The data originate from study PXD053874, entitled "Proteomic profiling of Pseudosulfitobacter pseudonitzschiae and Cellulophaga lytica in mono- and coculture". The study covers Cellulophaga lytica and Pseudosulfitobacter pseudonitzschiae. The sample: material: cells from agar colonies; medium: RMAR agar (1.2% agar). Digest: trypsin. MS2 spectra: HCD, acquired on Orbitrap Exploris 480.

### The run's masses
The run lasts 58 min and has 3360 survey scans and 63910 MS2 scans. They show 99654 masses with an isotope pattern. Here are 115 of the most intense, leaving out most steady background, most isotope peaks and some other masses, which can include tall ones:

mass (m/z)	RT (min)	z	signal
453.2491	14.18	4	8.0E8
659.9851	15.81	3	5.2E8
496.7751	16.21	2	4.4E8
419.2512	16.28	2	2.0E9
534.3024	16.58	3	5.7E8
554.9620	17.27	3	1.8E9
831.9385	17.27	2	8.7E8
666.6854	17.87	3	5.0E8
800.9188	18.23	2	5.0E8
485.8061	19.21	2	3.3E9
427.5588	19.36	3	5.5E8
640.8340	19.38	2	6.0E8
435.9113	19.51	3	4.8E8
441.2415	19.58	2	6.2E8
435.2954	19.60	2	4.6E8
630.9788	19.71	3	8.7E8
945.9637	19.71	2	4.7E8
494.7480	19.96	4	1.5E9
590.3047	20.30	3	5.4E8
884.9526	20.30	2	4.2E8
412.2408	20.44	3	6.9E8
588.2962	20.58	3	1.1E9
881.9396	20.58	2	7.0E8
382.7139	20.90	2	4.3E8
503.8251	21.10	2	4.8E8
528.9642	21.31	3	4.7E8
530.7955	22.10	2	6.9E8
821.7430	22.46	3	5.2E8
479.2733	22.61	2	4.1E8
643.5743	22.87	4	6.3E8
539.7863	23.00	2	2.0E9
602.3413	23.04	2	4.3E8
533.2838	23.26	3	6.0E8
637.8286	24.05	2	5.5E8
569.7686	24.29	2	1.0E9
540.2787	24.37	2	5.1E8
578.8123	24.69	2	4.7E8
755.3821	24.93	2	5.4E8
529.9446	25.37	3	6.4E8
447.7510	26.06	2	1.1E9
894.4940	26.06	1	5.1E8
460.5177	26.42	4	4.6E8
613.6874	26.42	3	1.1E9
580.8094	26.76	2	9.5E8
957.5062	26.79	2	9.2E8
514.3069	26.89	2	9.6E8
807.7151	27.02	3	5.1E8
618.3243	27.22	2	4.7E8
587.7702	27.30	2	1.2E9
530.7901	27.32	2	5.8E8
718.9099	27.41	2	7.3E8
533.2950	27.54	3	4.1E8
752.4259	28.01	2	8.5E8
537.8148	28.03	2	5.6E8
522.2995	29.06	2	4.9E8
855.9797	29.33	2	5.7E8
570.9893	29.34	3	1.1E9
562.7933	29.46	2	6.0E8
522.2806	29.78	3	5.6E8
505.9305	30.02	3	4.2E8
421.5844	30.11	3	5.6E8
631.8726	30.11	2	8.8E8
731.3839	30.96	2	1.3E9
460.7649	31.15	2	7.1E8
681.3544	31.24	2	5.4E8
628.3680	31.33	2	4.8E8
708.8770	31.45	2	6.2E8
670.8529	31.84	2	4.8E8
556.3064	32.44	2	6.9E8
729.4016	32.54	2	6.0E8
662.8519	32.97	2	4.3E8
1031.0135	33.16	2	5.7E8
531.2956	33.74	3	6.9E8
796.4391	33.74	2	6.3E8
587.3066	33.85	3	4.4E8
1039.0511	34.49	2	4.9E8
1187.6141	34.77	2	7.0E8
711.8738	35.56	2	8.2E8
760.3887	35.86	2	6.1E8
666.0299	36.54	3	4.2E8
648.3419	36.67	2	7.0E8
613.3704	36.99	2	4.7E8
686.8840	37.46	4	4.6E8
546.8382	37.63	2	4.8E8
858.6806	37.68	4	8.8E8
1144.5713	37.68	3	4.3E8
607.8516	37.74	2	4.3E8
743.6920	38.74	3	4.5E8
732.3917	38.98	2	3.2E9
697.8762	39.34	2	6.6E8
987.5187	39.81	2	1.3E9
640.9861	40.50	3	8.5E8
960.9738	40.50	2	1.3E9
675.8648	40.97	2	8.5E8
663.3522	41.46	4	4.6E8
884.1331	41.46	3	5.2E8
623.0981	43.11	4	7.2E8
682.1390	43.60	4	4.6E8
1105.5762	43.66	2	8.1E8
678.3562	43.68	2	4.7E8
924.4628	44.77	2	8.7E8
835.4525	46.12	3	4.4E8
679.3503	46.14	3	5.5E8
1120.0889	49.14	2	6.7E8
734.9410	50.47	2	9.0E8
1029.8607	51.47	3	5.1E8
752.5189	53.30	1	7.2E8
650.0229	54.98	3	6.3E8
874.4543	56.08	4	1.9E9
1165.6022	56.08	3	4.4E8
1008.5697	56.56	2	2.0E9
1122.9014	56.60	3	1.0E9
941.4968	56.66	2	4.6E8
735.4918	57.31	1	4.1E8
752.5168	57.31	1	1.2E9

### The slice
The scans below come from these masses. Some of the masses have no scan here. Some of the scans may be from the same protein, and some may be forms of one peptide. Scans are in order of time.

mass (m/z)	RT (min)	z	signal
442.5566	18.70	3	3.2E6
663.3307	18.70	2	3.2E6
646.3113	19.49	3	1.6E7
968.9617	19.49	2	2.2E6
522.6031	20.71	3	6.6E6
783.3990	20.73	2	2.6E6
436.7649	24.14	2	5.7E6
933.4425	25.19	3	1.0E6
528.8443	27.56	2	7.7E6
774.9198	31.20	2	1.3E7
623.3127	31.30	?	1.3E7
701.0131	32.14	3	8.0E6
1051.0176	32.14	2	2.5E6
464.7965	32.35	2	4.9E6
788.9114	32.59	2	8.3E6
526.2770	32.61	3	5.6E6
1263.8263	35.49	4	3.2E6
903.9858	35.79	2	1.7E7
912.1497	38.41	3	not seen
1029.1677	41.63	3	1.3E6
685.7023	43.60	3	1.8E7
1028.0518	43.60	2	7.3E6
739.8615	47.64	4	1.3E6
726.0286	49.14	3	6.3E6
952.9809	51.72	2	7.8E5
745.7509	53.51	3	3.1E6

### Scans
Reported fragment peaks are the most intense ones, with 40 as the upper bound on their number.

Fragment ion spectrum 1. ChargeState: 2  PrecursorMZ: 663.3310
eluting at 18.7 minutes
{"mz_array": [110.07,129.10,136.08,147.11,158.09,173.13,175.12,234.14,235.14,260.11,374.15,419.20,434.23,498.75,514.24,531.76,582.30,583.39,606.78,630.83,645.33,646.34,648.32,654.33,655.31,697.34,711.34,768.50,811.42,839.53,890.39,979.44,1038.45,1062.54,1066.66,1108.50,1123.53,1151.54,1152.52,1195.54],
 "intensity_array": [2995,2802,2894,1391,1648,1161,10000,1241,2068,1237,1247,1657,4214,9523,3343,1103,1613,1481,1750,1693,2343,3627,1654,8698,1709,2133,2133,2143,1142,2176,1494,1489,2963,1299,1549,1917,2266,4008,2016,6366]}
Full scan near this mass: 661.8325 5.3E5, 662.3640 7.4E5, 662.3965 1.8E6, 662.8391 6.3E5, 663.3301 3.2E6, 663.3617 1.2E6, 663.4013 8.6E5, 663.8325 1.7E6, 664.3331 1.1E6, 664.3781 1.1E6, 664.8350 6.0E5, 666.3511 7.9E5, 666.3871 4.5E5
Matched peaks: {"y1 +R": 175.12, "y4 +MYL": 582.30, "y5 +E": 711.34, "y6^2 +R": 434.23, "y7^2 +E": 498.75, "y9^2 +SE": 606.78, "b8": 1038.45, "b9 +L": 1151.54, "y1-NH3": 158.09, "y8-NH3": 1108.50, "y9-NH3": 1195.54, "a2": 173.13, "p-H2O^2": 654.33, "imm. Y": 136.08}
Putative peptide: ISEEREMYLR
Confidence: 99%
Competing matches: none
From: DNA mismatch repair protein MutS domain protein (Celly_2831, F0RBJ8)

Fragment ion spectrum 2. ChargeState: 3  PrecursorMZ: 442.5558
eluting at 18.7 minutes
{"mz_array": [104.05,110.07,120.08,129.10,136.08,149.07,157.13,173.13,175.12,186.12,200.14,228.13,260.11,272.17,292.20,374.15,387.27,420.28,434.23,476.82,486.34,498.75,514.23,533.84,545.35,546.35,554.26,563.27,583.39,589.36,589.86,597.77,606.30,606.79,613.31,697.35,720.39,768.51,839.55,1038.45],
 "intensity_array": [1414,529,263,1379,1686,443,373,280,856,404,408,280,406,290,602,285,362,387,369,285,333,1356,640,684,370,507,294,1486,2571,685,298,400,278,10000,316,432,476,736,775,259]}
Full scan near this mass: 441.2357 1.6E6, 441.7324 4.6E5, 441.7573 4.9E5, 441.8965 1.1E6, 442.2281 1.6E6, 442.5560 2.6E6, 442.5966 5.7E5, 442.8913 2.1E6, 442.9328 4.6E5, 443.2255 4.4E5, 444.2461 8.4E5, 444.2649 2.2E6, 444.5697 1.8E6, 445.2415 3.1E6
Same neutral mass as scan 1, at another charge and at about the same time. Shared peaks include scan 1's b8, y1, y6^2, y7^2 and y9^2.
Matched peaks: {"y1 +R": 175.12, "y6^2": 434.23, "y7^2 +E": 498.75, "y8^2 +E": 563.27, "y9^2 +S": 606.79, "b8": 1038.45, "a2": 173.13, "imm. M": 104.05, "imm. Y": 136.08}
Putative peptide: ISEEREMYLR
Confidence: 99%
Competing matches: none
From: DNA mismatch repair protein MutS domain protein (Celly_2831, F0RBJ8)

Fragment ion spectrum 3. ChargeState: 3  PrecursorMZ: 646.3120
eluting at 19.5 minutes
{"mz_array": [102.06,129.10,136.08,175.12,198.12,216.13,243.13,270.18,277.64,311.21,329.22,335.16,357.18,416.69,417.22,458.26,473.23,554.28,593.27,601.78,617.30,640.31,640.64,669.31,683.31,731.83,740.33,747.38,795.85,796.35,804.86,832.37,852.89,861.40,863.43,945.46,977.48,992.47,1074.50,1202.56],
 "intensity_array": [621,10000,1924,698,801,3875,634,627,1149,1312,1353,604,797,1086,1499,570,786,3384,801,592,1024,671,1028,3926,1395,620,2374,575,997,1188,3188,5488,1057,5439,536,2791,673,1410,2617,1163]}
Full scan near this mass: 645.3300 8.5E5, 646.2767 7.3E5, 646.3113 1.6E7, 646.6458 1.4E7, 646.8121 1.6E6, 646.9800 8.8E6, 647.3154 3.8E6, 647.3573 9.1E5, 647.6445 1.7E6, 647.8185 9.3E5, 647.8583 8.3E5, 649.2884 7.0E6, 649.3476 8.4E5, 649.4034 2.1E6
Matched peaks: {"y1 +R": 175.12, "y3 +NQ": 417.22, "y4 +H": 554.28, "y4^2": 277.64, "y5 +D": 669.31, "y5^2": 335.16, "y6 +Y": 832.37, "y6^2": 416.69, "y7 +L": 945.46, "y7^2": 473.23, "y8 +E": 1074.50, "y9 +Q": 1202.56, "y9^2": 601.78, "y10^2 +Y": 683.31, "y11^2 +N": 740.33, "y12^2 +E": 804.86, "y13^2 +L": 861.40, "y14^3 +K": 617.30, "b2 +SK": 216.13, "b3 +L": 329.22, "b4 +E": 458.26, "b7 +NYQ": 863.43, "b8 +E": 992.47, "y9-NH3^2": 593.27, "y11-NH3^2": 731.83, "y12-H2O^2": 795.85, "y12-NH3^2": 796.35, "y13-NH3^2": 852.89, "b2-H2O": 198.12, "b3-H2O": 311.21, "p-H2O^3": 640.31, "p-NH3^3": 640.64, "int. LE": 243.13, "int. LEN": 357.18, "imm. E": 102.06, "imm. Y": 136.08}
Putative peptide: SKLENYQELYDHNQR
Confidence: 99%
Competing matches: none
From: DNA mismatch repair protein MutS domain protein (Celly_2831, F0RBJ8)

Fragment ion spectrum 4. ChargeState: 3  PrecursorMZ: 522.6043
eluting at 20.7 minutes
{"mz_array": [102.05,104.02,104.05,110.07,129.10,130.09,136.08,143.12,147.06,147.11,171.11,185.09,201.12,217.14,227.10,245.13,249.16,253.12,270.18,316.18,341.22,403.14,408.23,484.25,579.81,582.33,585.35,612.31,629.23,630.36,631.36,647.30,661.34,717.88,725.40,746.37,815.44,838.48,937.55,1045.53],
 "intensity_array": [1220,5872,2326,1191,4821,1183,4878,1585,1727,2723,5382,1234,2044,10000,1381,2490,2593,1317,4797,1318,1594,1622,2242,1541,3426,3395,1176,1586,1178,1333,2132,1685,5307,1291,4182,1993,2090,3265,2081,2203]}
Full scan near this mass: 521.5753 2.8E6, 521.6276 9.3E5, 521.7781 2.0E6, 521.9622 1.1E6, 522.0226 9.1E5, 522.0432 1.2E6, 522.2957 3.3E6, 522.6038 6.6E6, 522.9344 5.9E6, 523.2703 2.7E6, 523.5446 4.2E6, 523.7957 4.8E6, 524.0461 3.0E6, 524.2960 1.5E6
Matched peaks: {"y1 +K": 147.11, "y6": 647.30, "y7 +V": 746.37, "y10 +GNK": 1045.53, "y11^2 +L": 579.81, "y12^2 +Y": 661.34, "y13^2 +I": 717.88, "b2 +MI": 245.13, "y1-H2O": 129.10, "y1-NH3": 130.09, "a2": 217.14, "imm. E": 102.05, "imm. M": 104.05, "imm. Y": 136.08}
Putative peptide: MIYLGNKVNDAAEK
Confidence: 99%
Competing matches: none
From: DNA mismatch repair protein MutS domain protein (Celly_2831, F0RBJ8)

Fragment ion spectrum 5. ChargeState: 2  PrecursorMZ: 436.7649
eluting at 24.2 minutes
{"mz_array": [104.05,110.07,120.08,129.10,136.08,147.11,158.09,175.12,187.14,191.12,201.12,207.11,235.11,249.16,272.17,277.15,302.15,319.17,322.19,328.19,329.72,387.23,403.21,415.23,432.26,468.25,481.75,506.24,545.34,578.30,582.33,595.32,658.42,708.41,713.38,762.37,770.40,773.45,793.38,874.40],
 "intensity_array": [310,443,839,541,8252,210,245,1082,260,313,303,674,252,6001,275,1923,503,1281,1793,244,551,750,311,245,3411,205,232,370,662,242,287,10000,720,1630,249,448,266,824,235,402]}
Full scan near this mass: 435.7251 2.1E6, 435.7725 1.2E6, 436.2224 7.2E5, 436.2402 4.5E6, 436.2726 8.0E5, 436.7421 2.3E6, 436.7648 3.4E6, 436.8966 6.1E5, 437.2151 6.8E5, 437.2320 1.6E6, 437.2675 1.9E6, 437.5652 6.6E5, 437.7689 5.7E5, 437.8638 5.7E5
Matched peaks: {"y1 +K": 147.11, "y3 +RE": 432.26, "y4 +I": 545.34, "y6 +EV": 773.45, "y6^2": 387.23, "b3 +VEV": 328.19, "y1-H2O": 129.10, "y3-NH3": 415.23, "b6-H2O": 708.41, "a2": 201.12}
Putative peptide: VEVIREK
Confidence: 35%
Competing matches: none
From: DNA mismatch repair protein MutS domain protein (Celly_2831, F0RBJ8), if the peptide is right

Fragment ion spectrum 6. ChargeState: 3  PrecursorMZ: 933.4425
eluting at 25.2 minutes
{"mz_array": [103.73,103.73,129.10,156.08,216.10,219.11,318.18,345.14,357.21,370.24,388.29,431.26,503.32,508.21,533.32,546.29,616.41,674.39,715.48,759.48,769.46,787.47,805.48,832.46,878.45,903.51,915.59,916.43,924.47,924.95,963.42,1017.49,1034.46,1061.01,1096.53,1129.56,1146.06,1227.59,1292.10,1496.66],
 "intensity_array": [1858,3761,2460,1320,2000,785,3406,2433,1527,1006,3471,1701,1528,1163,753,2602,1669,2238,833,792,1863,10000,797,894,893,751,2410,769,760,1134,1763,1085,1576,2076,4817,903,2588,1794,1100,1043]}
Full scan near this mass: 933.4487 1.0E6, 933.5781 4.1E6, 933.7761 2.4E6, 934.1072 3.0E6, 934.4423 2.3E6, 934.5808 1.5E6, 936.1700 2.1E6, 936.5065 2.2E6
Matched peaks: {"y10": 1129.56, "y15^2": 878.45, "y17^2 +YD": 1017.49, "y18^2 +S": 1061.01, "y19^2 +A": 1096.53, "y20^2 +V": 1146.06, "y21^2 +Y": 1227.59, "y22^2 +E": 1292.10, "b2 +TN": 216.10, "b3 +E": 345.14, "b4 +Y": 508.21, "y1-H2O": 129.10}
Putative peptide: TNEYVASYDNENRIPNHGFDTITK
Confidence: 90%
Competing matches: none
From: DNA mismatch repair protein MutS domain protein (Celly_2831, F0RBJ8)

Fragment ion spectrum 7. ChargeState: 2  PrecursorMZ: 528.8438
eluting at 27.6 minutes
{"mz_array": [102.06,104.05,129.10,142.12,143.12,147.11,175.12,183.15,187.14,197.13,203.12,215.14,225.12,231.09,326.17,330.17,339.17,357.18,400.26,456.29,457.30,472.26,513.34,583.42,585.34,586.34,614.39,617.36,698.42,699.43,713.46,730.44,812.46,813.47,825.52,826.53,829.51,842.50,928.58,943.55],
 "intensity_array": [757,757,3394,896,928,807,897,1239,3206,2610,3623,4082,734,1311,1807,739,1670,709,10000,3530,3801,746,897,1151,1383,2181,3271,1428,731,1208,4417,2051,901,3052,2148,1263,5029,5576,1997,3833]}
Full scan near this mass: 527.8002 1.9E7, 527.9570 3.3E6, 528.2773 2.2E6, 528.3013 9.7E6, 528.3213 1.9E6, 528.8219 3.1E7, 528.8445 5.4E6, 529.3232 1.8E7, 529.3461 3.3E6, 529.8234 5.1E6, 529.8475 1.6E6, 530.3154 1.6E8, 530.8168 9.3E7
Matched peaks: {"y1 +R": 175.12, "y5": 617.36, "y6 +I": 730.44, "y7 +V": 829.51, "y8 +V": 928.58, "imm. E": 102.06}
Putative peptide: KVVISELLR
Confidence: 90%
Competing matches: none
From: DNA mismatch repair protein MutS domain protein (Celly_2831, F0RBJ8)
Looks chimeric with: ITEVTIPGVK (2+), giving y1 147.11, b2 215.14, y4 400.26, y5 513.34, y6 614.39, y7 713.46, y8 842.50, y9 943.55

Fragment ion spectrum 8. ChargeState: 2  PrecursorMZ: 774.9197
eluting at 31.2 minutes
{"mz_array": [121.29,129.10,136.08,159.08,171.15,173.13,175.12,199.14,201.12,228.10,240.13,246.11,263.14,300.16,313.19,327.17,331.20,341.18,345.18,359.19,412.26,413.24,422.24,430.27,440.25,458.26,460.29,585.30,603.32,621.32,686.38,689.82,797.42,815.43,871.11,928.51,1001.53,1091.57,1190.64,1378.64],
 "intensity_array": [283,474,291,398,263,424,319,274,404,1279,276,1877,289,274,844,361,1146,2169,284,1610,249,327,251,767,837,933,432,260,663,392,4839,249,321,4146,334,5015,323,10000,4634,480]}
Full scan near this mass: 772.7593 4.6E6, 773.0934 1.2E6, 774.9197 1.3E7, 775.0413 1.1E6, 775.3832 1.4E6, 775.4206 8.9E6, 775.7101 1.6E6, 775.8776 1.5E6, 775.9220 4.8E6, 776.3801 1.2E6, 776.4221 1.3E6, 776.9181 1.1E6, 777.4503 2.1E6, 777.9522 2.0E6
Matched peaks: {"y1 +R": 175.12, "y4 +ATL": 460.29, "y6 +PE": 686.38, "y7 +E": 815.43, "y8 +I": 928.51, "y9 +Y": 1091.57, "y10 +V": 1190.64, "b2 +TG": 159.08, "b3 +S": 246.11, "b4 +I": 359.19, "b5 +V": 458.26, "b6 +Y": 621.32, "y7-H2O": 797.42, "b3-H2O": 228.10, "b4-H2O": 341.18, "b5-H2O": 440.25, "b6-H2O": 603.32, "a4": 331.20, "a5": 430.27, "int. SI-CO": 173.13, "int. SI": 201.12, "int. VY": 263.14, "imm. Y": 136.08}
Putative peptide: TGSIVYIEPEATLR
Confidence: 99%
Competing matches: none
From: DNA mismatch repair protein MutS domain protein (Celly_2831, F0RBJ8)

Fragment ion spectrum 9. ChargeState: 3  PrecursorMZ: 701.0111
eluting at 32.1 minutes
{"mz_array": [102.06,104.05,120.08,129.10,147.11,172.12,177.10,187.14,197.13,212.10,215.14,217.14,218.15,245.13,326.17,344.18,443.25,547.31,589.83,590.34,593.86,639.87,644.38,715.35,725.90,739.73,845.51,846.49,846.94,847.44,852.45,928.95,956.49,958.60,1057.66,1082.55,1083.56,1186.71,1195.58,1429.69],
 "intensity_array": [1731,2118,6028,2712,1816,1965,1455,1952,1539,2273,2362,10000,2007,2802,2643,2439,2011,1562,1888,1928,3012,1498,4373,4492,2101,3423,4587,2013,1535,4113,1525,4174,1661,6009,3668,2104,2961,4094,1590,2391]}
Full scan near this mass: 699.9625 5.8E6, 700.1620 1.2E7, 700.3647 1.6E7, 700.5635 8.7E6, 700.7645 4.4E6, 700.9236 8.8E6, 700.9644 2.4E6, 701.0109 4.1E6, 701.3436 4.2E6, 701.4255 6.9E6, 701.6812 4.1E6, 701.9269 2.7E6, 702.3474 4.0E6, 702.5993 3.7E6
Matched peaks: {"y1 +K": 147.11, "y2 +A": 218.15, "y11": 1195.58, "y13 +PH": 1429.69, "y13^2": 715.35, "y17^2": 928.95, "b2 +ML": 245.13, "y1-H2O": 129.10, "a2": 217.14, "imm. E": 102.06, "imm. M": 104.05, "imm. F": 120.08}
Putative peptide: MLANELPHATNANMLFDAK
Confidence: 90%
Competing matches: none
From: DNA mismatch repair protein MutS domain protein (Celly_2831, F0RBJ8)
Looks chimeric with: LTEVINELLTKK (2+), giving b2 215.14, b3 344.18, b4 443.25, y7 845.51, y8 958.60, y9 1057.66, y10 1186.71

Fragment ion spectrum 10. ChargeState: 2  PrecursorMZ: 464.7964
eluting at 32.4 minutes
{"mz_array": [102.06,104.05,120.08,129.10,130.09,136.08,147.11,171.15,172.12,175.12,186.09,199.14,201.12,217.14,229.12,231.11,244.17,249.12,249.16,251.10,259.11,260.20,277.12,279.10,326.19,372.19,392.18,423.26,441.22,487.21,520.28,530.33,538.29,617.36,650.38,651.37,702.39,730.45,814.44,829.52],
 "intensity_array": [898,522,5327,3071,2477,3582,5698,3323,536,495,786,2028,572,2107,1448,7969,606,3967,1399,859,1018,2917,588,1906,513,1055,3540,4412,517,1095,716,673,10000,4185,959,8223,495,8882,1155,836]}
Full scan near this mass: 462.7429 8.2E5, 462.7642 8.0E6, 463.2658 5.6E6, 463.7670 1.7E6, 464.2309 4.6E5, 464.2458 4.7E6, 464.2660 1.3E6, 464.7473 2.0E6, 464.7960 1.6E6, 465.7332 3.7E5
Against scan 7, this peptide measures about 128.09 Da lighter. Recurring here: that scan's y1, y5, y6 and y7.
Matched peaks: {"y1 +R": 175.12, "y4 +ELL": 530.33, "y5 +S": 617.36, "y6 +I": 730.45, "y7 +V": 829.52, "b2 +VV": 199.14, "a2": 171.15, "imm. E": 102.06}
Putative peptide: VVISELLR
Confidence: 99%
Competing matches: none
From: DNA mismatch repair protein MutS domain protein (Celly_2831, F0RBJ8)

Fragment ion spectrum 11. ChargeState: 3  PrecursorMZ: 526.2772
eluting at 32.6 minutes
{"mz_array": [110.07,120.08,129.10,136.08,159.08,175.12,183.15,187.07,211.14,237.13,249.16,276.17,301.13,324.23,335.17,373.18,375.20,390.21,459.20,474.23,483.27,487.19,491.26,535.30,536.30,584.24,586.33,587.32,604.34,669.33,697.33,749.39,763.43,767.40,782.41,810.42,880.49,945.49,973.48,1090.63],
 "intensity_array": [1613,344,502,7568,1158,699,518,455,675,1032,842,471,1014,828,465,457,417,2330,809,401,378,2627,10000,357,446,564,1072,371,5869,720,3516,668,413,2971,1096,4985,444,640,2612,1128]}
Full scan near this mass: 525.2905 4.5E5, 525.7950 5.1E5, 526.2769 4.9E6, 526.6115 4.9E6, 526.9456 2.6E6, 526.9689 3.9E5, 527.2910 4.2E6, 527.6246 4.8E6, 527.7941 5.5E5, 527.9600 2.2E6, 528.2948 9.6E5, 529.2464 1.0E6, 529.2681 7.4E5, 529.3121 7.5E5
Matched peaks: {"y1 +R": 175.12, "y2 +T": 276.17, "y3 +N": 390.21, "y4 +T": 491.26, "y5 +L": 604.34, "y6 +Y": 767.40, "y7 +L": 880.49, "y9 +PL": 1090.63, "b2 +DA": 187.07, "b4 +YH": 487.19, "b5 +P": 584.24, "b6 +L": 697.33, "b7 +L": 810.42, "b8 +Y": 973.48, "y3-NH3": 373.18, "y4-NH3": 474.23, "y5-H2O": 586.33, "y6-H2O": 749.39, "y6-H2O^2": 375.20, "a2": 159.08, "a4": 459.20, "a6": 669.33, "a7": 782.41, "a8": 945.49, "int. PL-CO": 183.15, "int. PL": 211.14, "int. YH": 301.13, "int. PLL": 324.23, "imm. H": 110.07, "imm. Y": 136.08}
Putative peptide: DAYHPLLYLTNTR
Confidence: 99%
Competing matches: none
From: DNA mismatch repair protein MutS domain protein (Celly_2831, F0RBJ8)

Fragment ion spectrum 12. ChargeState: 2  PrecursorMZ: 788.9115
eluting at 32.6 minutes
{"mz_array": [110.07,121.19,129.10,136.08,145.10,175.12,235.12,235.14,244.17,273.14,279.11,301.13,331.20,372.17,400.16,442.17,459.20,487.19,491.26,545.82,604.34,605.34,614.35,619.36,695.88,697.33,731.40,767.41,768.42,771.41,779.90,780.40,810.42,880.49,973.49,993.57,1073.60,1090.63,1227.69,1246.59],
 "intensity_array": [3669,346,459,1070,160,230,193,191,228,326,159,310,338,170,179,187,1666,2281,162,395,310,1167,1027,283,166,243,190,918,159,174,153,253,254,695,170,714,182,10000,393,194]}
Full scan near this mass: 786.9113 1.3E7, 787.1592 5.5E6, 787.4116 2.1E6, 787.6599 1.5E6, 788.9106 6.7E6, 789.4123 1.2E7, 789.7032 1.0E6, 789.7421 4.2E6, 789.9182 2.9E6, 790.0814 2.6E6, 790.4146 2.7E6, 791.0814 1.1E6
The same neutral mass as scan 11, in a different charge state and at about the same time. The peaks in common include scan 11's b7, b8, y1, y4, y5, y6, y7 and y9.
Matched peaks: {"y1 +R": 175.12, "y4 +TNT": 491.26, "y5 +L": 604.34, "y6 +Y": 767.41, "y7 +L": 880.49, "y8 +L": 993.57, "y9 +P": 1090.63, "y9^2": 545.82, "y10 +H": 1227.69, "y10^2": 614.35, "y11^2 +Y": 695.88, "y12^2 +A": 731.40, "b4": 487.19, "b6 +PL": 697.33, "b7 +L": 810.42, "b8 +Y": 973.49, "y9-NH3": 1073.60, "y10-H2O^2": 605.34, "a4": 459.20, "p-H2O^2": 779.90, "p-NH3^2": 780.40, "int. HP": 235.12, "int. YH-CO": 273.14, "int. YH": 301.13, "int. AYH": 372.17, "imm. H": 110.07, "imm. Y": 136.08}
Putative peptide: DAYHPLLYLTNTR
Confidence: 99%
Competing matches: none
From: DNA mismatch repair protein MutS domain protein (Celly_2831, F0RBJ8)

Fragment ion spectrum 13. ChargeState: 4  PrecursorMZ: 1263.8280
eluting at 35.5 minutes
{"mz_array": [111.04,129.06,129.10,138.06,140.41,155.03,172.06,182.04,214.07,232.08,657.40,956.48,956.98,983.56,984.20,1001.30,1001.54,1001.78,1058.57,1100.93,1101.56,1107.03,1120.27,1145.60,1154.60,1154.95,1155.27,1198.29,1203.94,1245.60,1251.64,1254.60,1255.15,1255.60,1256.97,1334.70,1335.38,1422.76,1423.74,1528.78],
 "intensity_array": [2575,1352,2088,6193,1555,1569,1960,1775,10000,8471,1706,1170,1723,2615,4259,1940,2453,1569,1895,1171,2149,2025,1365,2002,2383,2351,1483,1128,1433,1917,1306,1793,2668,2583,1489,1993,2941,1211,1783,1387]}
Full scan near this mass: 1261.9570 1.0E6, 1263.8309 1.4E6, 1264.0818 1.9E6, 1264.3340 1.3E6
Matched peaks: -
Putative peptide: none found

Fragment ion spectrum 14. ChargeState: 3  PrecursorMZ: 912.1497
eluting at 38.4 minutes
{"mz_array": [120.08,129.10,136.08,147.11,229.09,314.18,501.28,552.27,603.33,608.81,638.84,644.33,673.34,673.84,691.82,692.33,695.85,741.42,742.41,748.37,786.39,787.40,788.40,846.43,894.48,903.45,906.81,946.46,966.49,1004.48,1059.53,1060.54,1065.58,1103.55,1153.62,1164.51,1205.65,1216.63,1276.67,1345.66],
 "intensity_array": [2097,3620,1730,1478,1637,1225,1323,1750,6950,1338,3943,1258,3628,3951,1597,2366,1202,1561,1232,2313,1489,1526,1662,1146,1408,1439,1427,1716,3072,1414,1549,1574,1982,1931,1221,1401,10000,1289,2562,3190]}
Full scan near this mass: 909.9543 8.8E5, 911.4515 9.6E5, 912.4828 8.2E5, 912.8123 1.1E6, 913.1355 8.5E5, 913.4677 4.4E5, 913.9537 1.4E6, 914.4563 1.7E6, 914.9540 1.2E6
Matched peaks: {"y1 +K": 147.11, "y10": 1205.65, "y10^2": 603.33, "y11 +A": 1276.67, "y11^2": 638.84, "y19^2": 1065.58, "b10": 1103.55, "b10^2": 552.27, "b11 +L": 1216.63, "b11^2": 608.81, "b12 +E": 1345.66, "b12^2": 673.34, "y1-H2O": 129.10, "imm. F": 120.08, "b12^2 13C": 673.84}
Putative peptide: C[+71.0371]STELGKELALEIAPFSDKEEIIK
Confidence: 90%
Competing matches: none
From: DNA mismatch repair protein MutS domain protein (Celly_2831, F0RBJ8)

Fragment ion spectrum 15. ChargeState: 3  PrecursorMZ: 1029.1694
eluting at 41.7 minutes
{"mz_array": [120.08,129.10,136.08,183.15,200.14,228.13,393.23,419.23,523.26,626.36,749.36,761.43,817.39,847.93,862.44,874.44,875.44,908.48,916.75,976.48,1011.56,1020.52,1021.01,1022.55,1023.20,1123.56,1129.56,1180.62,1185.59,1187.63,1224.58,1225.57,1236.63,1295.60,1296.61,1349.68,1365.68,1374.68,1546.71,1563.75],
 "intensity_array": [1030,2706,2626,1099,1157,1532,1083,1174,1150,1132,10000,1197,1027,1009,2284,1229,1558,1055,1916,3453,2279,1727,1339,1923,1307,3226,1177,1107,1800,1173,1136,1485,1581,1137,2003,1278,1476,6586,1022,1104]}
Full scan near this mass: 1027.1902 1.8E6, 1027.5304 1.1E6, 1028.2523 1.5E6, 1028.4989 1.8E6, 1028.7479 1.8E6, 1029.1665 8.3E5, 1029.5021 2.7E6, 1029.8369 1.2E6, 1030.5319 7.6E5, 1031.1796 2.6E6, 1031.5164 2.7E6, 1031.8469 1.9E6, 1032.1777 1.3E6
Matched peaks: -
Putative peptide: unassigned

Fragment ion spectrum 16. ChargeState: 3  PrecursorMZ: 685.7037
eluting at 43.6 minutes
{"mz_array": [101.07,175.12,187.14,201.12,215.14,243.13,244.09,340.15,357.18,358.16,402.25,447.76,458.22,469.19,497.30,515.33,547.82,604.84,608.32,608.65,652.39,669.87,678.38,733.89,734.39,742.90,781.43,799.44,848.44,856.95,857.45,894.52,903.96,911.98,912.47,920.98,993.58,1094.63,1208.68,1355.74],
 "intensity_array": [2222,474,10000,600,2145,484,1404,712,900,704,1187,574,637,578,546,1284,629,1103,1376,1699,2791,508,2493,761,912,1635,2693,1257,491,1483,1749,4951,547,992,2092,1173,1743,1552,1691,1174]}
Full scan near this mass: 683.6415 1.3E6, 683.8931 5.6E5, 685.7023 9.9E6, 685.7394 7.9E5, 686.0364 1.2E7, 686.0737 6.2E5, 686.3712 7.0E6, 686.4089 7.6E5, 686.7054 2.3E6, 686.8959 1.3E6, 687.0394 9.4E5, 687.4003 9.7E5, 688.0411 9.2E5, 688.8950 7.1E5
Matched peaks: {"y1 +R": 175.12, "y3 +NL": 402.25, "y4 +I": 515.33, "y5 +H": 652.39, "y6 +E": 781.43, "y7 +L": 894.52, "y7^2": 447.76, "y8 +V": 993.58, "y8^2": 497.30, "y9 +T": 1094.63, "y9^2": 547.82, "y10 +N": 1208.68, "y10^2": 604.84, "y11 +F": 1355.74, "y11^2": 678.38, "y12^2 +E": 742.90, "y13^2 +L": 799.44, "y14^2 +D": 856.95, "y15^2 +Q": 920.98, "b2 +TL": 215.14, "b4 +QD": 458.22, "y11-NH3^2": 669.87, "y12-H2O^2": 733.89, "y14-NH3^2": 848.44, "y15-H2O^2": 911.98, "y15-NH3^2": 912.47, "a2": 187.14, "int. TV": 201.12, "int. LE": 243.13, "int. QD": 244.09, "int. DLE-H2O": 340.15, "int. LQD": 357.18, "int. DLE": 358.16, "imm. Q": 101.07, "y12-H2O^2 13C": 734.39, "y14^2 13C": 857.45}
Putative peptide: TLQDLEFNTVLEHINLR
Confidence: 99%
Competing matches: none
From: DNA mismatch repair protein MutS domain protein (Celly_2831, F0RBJ8)

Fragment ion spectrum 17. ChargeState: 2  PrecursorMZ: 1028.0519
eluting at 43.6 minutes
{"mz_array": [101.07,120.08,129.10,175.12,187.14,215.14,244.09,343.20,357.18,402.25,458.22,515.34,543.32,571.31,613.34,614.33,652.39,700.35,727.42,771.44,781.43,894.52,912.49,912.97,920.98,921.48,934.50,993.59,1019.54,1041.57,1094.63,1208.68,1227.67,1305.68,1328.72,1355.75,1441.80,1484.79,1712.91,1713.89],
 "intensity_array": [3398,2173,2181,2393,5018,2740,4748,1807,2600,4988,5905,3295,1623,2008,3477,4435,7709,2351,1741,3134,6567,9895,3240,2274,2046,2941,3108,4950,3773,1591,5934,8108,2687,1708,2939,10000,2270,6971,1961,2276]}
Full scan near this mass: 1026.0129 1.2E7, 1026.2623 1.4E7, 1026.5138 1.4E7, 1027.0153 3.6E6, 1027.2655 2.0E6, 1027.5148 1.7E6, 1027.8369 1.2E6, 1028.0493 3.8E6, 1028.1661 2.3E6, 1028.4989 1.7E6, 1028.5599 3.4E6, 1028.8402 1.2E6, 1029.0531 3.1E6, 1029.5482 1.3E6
Same neutral mass as scan 16, at another charge and at about the same time. Shared peaks include scan 16's y5, y6, y7, y8, y9, y10, y11 and y15^2.
Matched peaks: {"y1 +R": 175.12, "y3 +NL": 402.25, "y4 +I": 515.34, "y5 +H": 652.39, "y6 +E": 781.43, "y7 +L": 894.52, "y8 +V": 993.59, "y9 +T": 1094.63, "y10 +N": 1208.68, "y11 +F": 1355.75, "y12 +E": 1484.79, "y14 +DL": 1712.91, "y15^2 +Q": 920.98, "b2 +TL": 215.14, "b3 +Q": 343.20, "b4 +D": 458.22, "b5 +L": 571.31, "b6 +E": 700.35, "a2": 187.14, "a5": 543.32, "p-NH3^2": 1019.54, "int. QD": 244.09, "int. LQD": 357.18, "imm. Q": 101.07, "imm. F": 120.08, "y15^2 13C": 921.48}
Putative peptide: TLQDLEFNTVLEHINLR
Confidence: 99%
Competing matches: none
From: DNA mismatch repair protein MutS domain protein (Celly_2831, F0RBJ8)

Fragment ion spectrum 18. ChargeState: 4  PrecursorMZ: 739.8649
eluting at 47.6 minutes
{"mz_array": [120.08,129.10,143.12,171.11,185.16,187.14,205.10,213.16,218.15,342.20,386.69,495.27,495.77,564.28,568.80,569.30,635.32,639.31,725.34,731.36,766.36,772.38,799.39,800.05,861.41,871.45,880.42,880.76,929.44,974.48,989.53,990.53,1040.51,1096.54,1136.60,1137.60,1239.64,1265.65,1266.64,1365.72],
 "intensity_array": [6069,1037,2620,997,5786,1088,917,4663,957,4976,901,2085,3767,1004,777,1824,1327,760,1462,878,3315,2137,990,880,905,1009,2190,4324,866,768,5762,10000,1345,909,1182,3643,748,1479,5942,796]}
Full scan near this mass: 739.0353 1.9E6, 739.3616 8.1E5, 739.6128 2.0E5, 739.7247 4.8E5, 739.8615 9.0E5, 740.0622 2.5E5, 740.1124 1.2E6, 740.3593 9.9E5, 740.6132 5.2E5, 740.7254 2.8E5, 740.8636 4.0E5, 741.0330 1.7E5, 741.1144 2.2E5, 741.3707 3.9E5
Matched peaks: {"y2 +AK": 218.15, "y6": 564.28, "y7 +A": 635.32, "y8 +H": 772.38, "y8^2": 386.69, "y9 +V": 871.45, "y13^2": 639.31, "y15^2 +GD": 725.34, "y19^2": 974.48, "y21^2 +IM": 1096.54, "y21^3": 731.36, "y23^3 +GF": 799.39, "y25^3 +GE": 861.41, "y26^3 +G": 880.42, "y27^3 +F": 929.44, "b2 +GL": 171.11, "y1-H2O": 129.10, "a2": 143.12, "imm. F": 120.08, "y26^3 13C": 880.76}
Putative peptide: GLFGGEGFIMQKLEGDGMAFVHAGGTMAK
Confidence: 99%
Competing matches: none
From: TIGR00266 family protein (Celly_2505, F0RI41)

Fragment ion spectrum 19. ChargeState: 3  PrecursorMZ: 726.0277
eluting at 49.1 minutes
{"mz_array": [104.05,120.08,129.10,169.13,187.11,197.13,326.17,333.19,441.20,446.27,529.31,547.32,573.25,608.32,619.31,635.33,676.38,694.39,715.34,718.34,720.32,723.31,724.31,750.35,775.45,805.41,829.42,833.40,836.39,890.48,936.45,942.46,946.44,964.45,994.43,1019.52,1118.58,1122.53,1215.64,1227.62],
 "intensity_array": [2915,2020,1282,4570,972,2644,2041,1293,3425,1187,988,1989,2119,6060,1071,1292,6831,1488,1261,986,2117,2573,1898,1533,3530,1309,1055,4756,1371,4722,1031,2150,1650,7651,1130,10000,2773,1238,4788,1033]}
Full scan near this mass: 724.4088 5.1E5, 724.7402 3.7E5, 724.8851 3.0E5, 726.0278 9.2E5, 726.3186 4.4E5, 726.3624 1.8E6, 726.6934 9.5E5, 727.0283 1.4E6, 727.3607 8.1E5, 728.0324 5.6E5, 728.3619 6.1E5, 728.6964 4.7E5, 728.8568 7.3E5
Matched peaks: {"y6": 723.31, "y7 +L": 836.39, "b7": 715.34, "b10 +LGG": 942.46, "b13 +LGD": 1227.62, "imm. F": 120.08}
Putative peptide: DRGEGSLLGGLGDLLDGDNRF
Confidence: 90%
Competing matches: none
From: TIGR00266 family protein (Celly_2505, F0RI41)

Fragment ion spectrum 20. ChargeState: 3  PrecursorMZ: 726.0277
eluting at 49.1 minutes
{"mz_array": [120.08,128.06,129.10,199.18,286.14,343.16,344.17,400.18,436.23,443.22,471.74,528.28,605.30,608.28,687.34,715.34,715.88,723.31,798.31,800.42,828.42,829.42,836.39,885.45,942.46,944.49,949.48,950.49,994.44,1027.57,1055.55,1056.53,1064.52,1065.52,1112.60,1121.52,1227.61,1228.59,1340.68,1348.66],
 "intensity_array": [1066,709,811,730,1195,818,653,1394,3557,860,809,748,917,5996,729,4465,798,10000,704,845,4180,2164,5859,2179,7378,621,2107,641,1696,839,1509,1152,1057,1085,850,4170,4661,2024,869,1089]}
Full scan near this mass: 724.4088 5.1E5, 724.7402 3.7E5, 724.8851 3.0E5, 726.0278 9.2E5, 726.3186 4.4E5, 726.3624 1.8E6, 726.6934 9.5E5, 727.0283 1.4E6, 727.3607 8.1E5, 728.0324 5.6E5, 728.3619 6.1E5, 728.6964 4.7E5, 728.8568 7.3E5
Same precursor as scan 19 and at about the same time. The peaks in common include scan 19's b7, b10, b13, y6 and y7.
Matched peaks: {"y3 +NRF": 436.23, "y5 +GD": 608.28, "y6 +D": 723.31, "y7 +L": 836.39, "y8 +L": 949.48, "y10 +GD": 1121.52, "y13 +GGL": 1348.66, "b7": 715.34, "b8 +L": 828.42, "b9 +G": 885.45, "b9^2": 443.22, "b10 +G": 942.46, "b10^2": 471.74, "b11 +L": 1055.55, "b11^2": 528.28, "b13 +GD": 1227.61, "b14 +L": 1340.68, "b2-NH3^2": 128.06, "b13-H2O^2": 605.30, "int. LGD": 286.14, "int. GLGD": 343.16, "imm. F": 120.08}
Putative peptide: DRGEGSLLGGLGDLLDGDNRF
Confidence: 99%
Competing matches: none
From: TIGR00266 family protein (Celly_2505, F0RI41)

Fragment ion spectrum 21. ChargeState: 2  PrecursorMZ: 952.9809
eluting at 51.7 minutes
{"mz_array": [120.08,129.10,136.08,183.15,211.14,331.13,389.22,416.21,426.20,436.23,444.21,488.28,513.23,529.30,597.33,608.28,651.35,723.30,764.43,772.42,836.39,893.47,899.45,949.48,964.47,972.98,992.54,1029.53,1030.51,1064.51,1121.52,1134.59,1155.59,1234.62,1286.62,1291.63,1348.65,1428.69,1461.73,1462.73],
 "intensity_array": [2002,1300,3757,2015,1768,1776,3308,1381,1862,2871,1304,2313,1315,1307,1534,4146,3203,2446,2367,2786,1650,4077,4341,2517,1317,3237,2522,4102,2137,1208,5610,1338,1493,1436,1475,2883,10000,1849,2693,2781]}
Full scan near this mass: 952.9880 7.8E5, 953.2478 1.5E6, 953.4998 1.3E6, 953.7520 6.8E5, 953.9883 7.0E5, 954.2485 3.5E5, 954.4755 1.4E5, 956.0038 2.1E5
Compared with scan 20, the neutral mass is about 271.11 Da lighter. Recurring here: scan 20's y3, y5, y6, y7, y8, y10 and y13.
Matched peaks: {"y3 +NRF": 436.23, "y5 +GD": 608.28, "y6 +D": 723.30, "y7 +L": 836.39, "y8 +L": 949.48, "y9 +D": 1064.51, "y10 +G": 1121.52, "y11 +L": 1234.62, "y12 +G": 1291.63, "y13 +G": 1348.65, "y14 +L": 1461.73, "b4": 331.13, "b5 +L": 444.21, "b5-H2O": 426.20, "a5": 416.21, "imm. F": 120.08, "y14 13C": 1462.73}
Putative peptide: GEGSLLGGLGDLLDGDNRF
Confidence: 90%
Competing matches: none
From: TIGR00266 family protein (Celly_2505, F0RI41)

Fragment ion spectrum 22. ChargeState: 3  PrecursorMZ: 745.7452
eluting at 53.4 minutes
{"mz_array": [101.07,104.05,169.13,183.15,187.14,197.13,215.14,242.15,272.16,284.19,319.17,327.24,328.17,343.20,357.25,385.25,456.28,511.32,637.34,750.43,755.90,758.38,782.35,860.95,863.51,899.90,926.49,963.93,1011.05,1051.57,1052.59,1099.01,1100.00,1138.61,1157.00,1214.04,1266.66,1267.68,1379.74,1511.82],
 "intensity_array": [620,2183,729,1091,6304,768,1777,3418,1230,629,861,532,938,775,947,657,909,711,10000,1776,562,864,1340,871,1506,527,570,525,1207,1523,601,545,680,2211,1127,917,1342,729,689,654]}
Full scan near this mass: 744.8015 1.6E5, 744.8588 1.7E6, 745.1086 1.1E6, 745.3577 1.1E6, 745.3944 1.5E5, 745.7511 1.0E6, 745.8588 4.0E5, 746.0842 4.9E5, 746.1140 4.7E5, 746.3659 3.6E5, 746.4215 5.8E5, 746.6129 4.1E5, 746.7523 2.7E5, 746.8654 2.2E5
Matched peaks: {"y5": 637.34, "y5^2": 319.17, "y6 +I": 750.43, "y7 +L": 863.51, "y9 +GM": 1051.57, "y10 +S": 1138.61, "y11 +Q": 1266.66, "y12 +L": 1379.74, "y13^2 +M": 755.90, "y18^2": 1011.05, "b2 +TI": 215.14, "b3 +G": 272.16, "b4 +L": 385.25, "y15-NH3^2": 860.95, "b2-H2O": 197.13, "a2": 187.14, "a4": 357.25, "int. LQ": 242.15, "int. IGL": 284.19, "imm. Q": 101.07, "imm. M": 104.05}
Putative peptide: TIGLLQVMLQSGMLIPVHER
Confidence: 90%
Competing matches: none
From: DNA mismatch repair protein MutS domain protein (Celly_2831, F0RBJ8)

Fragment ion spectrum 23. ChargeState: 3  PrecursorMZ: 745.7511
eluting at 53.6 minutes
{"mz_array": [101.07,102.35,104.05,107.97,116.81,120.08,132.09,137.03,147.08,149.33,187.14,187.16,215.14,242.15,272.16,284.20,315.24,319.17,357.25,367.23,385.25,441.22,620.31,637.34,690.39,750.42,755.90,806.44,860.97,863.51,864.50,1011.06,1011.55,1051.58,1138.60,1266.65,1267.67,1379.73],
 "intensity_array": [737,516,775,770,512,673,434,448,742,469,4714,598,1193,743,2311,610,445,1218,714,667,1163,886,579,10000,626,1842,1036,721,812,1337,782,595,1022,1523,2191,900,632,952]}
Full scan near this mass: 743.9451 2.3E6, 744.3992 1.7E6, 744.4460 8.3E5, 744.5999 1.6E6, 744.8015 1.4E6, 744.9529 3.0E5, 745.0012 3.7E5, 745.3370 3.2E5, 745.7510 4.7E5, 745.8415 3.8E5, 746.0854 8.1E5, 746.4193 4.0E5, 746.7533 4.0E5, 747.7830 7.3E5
Same precursor as scan 22 and at about the same time. The peaks in common include scan 22's y6, y7, y9, y10, y11, y12, y13^2 and y18^2.
Matched peaks: {"y3 +HER": 441.22, "y5 +PV": 637.34, "y5^2": 319.17, "y6 +I": 750.42, "y7 +L": 863.51, "y9 +GM": 1051.58, "y10 +S": 1138.60, "y11 +Q": 1266.65, "y12 +L": 1379.73, "y12^2": 690.39, "y13^2 +M": 755.90, "y18^2": 1011.06, "b2 +TI": 215.14, "b3 +G": 272.16, "b4 +L": 385.25, "y5-NH3": 620.31, "b4-H2O": 367.23, "a2": 187.14, "a4": 357.25, "int. LQ": 242.15, "int. IGL": 284.20, "imm. Q": 101.07, "imm. M": 104.05}
Putative peptide: TIGLLQVMLQSGMLIPVHER
Confidence: 99%
Competing matches: none
From: DNA mismatch repair protein MutS domain protein (Celly_2831, F0RBJ8)

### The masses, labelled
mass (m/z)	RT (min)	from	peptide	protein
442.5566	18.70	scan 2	ISEEREMYLR	DNA mismatch repair protein MutS domain protein (F0RBJ8)
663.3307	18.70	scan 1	ISEEREMYLR	DNA mismatch repair protein MutS domain protein (F0RBJ8)
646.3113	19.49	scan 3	SKLENYQELYDHNQR	DNA mismatch repair protein MutS domain protein (F0RBJ8)
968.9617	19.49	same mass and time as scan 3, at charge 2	SKLENYQELYDHNQR	DNA mismatch repair protein MutS domain protein (F0RBJ8)
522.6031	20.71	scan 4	MIYLGNKVNDAAEK	DNA mismatch repair protein MutS domain protein (F0RBJ8)
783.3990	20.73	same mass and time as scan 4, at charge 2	MIYLGNKVNDAAEK	DNA mismatch repair protein MutS domain protein (F0RBJ8)
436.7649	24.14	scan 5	VEVIREK (only a guess)	DNA mismatch repair protein MutS domain protein (F0RBJ8), if the peptide is right
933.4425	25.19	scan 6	TNEYVASYDNENRIPNHGFDTITK	DNA mismatch repair protein MutS domain protein (F0RBJ8)
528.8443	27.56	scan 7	KVVISELLR	DNA mismatch repair protein MutS domain protein (F0RBJ8)
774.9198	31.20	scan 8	TGSIVYIEPEATLR	DNA mismatch repair protein MutS domain protein (F0RBJ8)
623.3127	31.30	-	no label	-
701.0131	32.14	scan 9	MLANELPHATNANMLFDAK	DNA mismatch repair protein MutS domain protein (F0RBJ8)
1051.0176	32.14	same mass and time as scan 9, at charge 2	MLANELPHATNANMLFDAK	DNA mismatch repair protein MutS domain protein (F0RBJ8)
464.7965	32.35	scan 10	VVISELLR	DNA mismatch repair protein MutS domain protein (F0RBJ8)
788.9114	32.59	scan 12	DAYHPLLYLTNTR	DNA mismatch repair protein MutS domain protein (F0RBJ8)
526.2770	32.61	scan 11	DAYHPLLYLTNTR	DNA mismatch repair protein MutS domain protein (F0RBJ8)
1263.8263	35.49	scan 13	no label	-
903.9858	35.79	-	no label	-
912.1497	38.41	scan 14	C[+71.0371]STELGKELALEIAPFSDKEEIIK	DNA mismatch repair protein MutS domain protein (F0RBJ8)
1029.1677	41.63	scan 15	no label	-
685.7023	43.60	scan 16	TLQDLEFNTVLEHINLR	DNA mismatch repair protein MutS domain protein (F0RBJ8)
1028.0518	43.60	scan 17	TLQDLEFNTVLEHINLR	DNA mismatch repair protein MutS domain protein (F0RBJ8)
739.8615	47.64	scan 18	GLFGGEGFIMQKLEGDGMAFVHAGGTMAK	TIGR00266 family protein (F0RI41)
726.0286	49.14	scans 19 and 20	DRGEGSLLGGLGDLLDGDNRF	TIGR00266 family protein (F0RI41)
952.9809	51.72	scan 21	GEGSLLGGLGDLLDGDNRF	TIGR00266 family protein (F0RI41)
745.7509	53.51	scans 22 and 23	TIGLLQVMLQSGMLIPVHER	DNA mismatch repair protein MutS domain protein (F0RBJ8)

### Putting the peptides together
- Scans 1, 2, 3, 4, 6, 7, 8, 9, 10, 11, 12, 14, 16, 17, 22 and 23: 12 peptides of DNA mismatch repair protein MutS domain protein (Celly_2831, F0RBJ8). These scans cover residues 8-48, 53-76, 220-233, 297-319, 354-373, 462-480, 570-598 and 606-614 of its 723 residues. Scan 5 may belong here too.
- Scans 18, 19, 20 and 21: 3 peptides of TIGR00266 family protein (Celly_2505, F0RI41). These scans cover residues 139-167 and 245-265 of its 265 residues.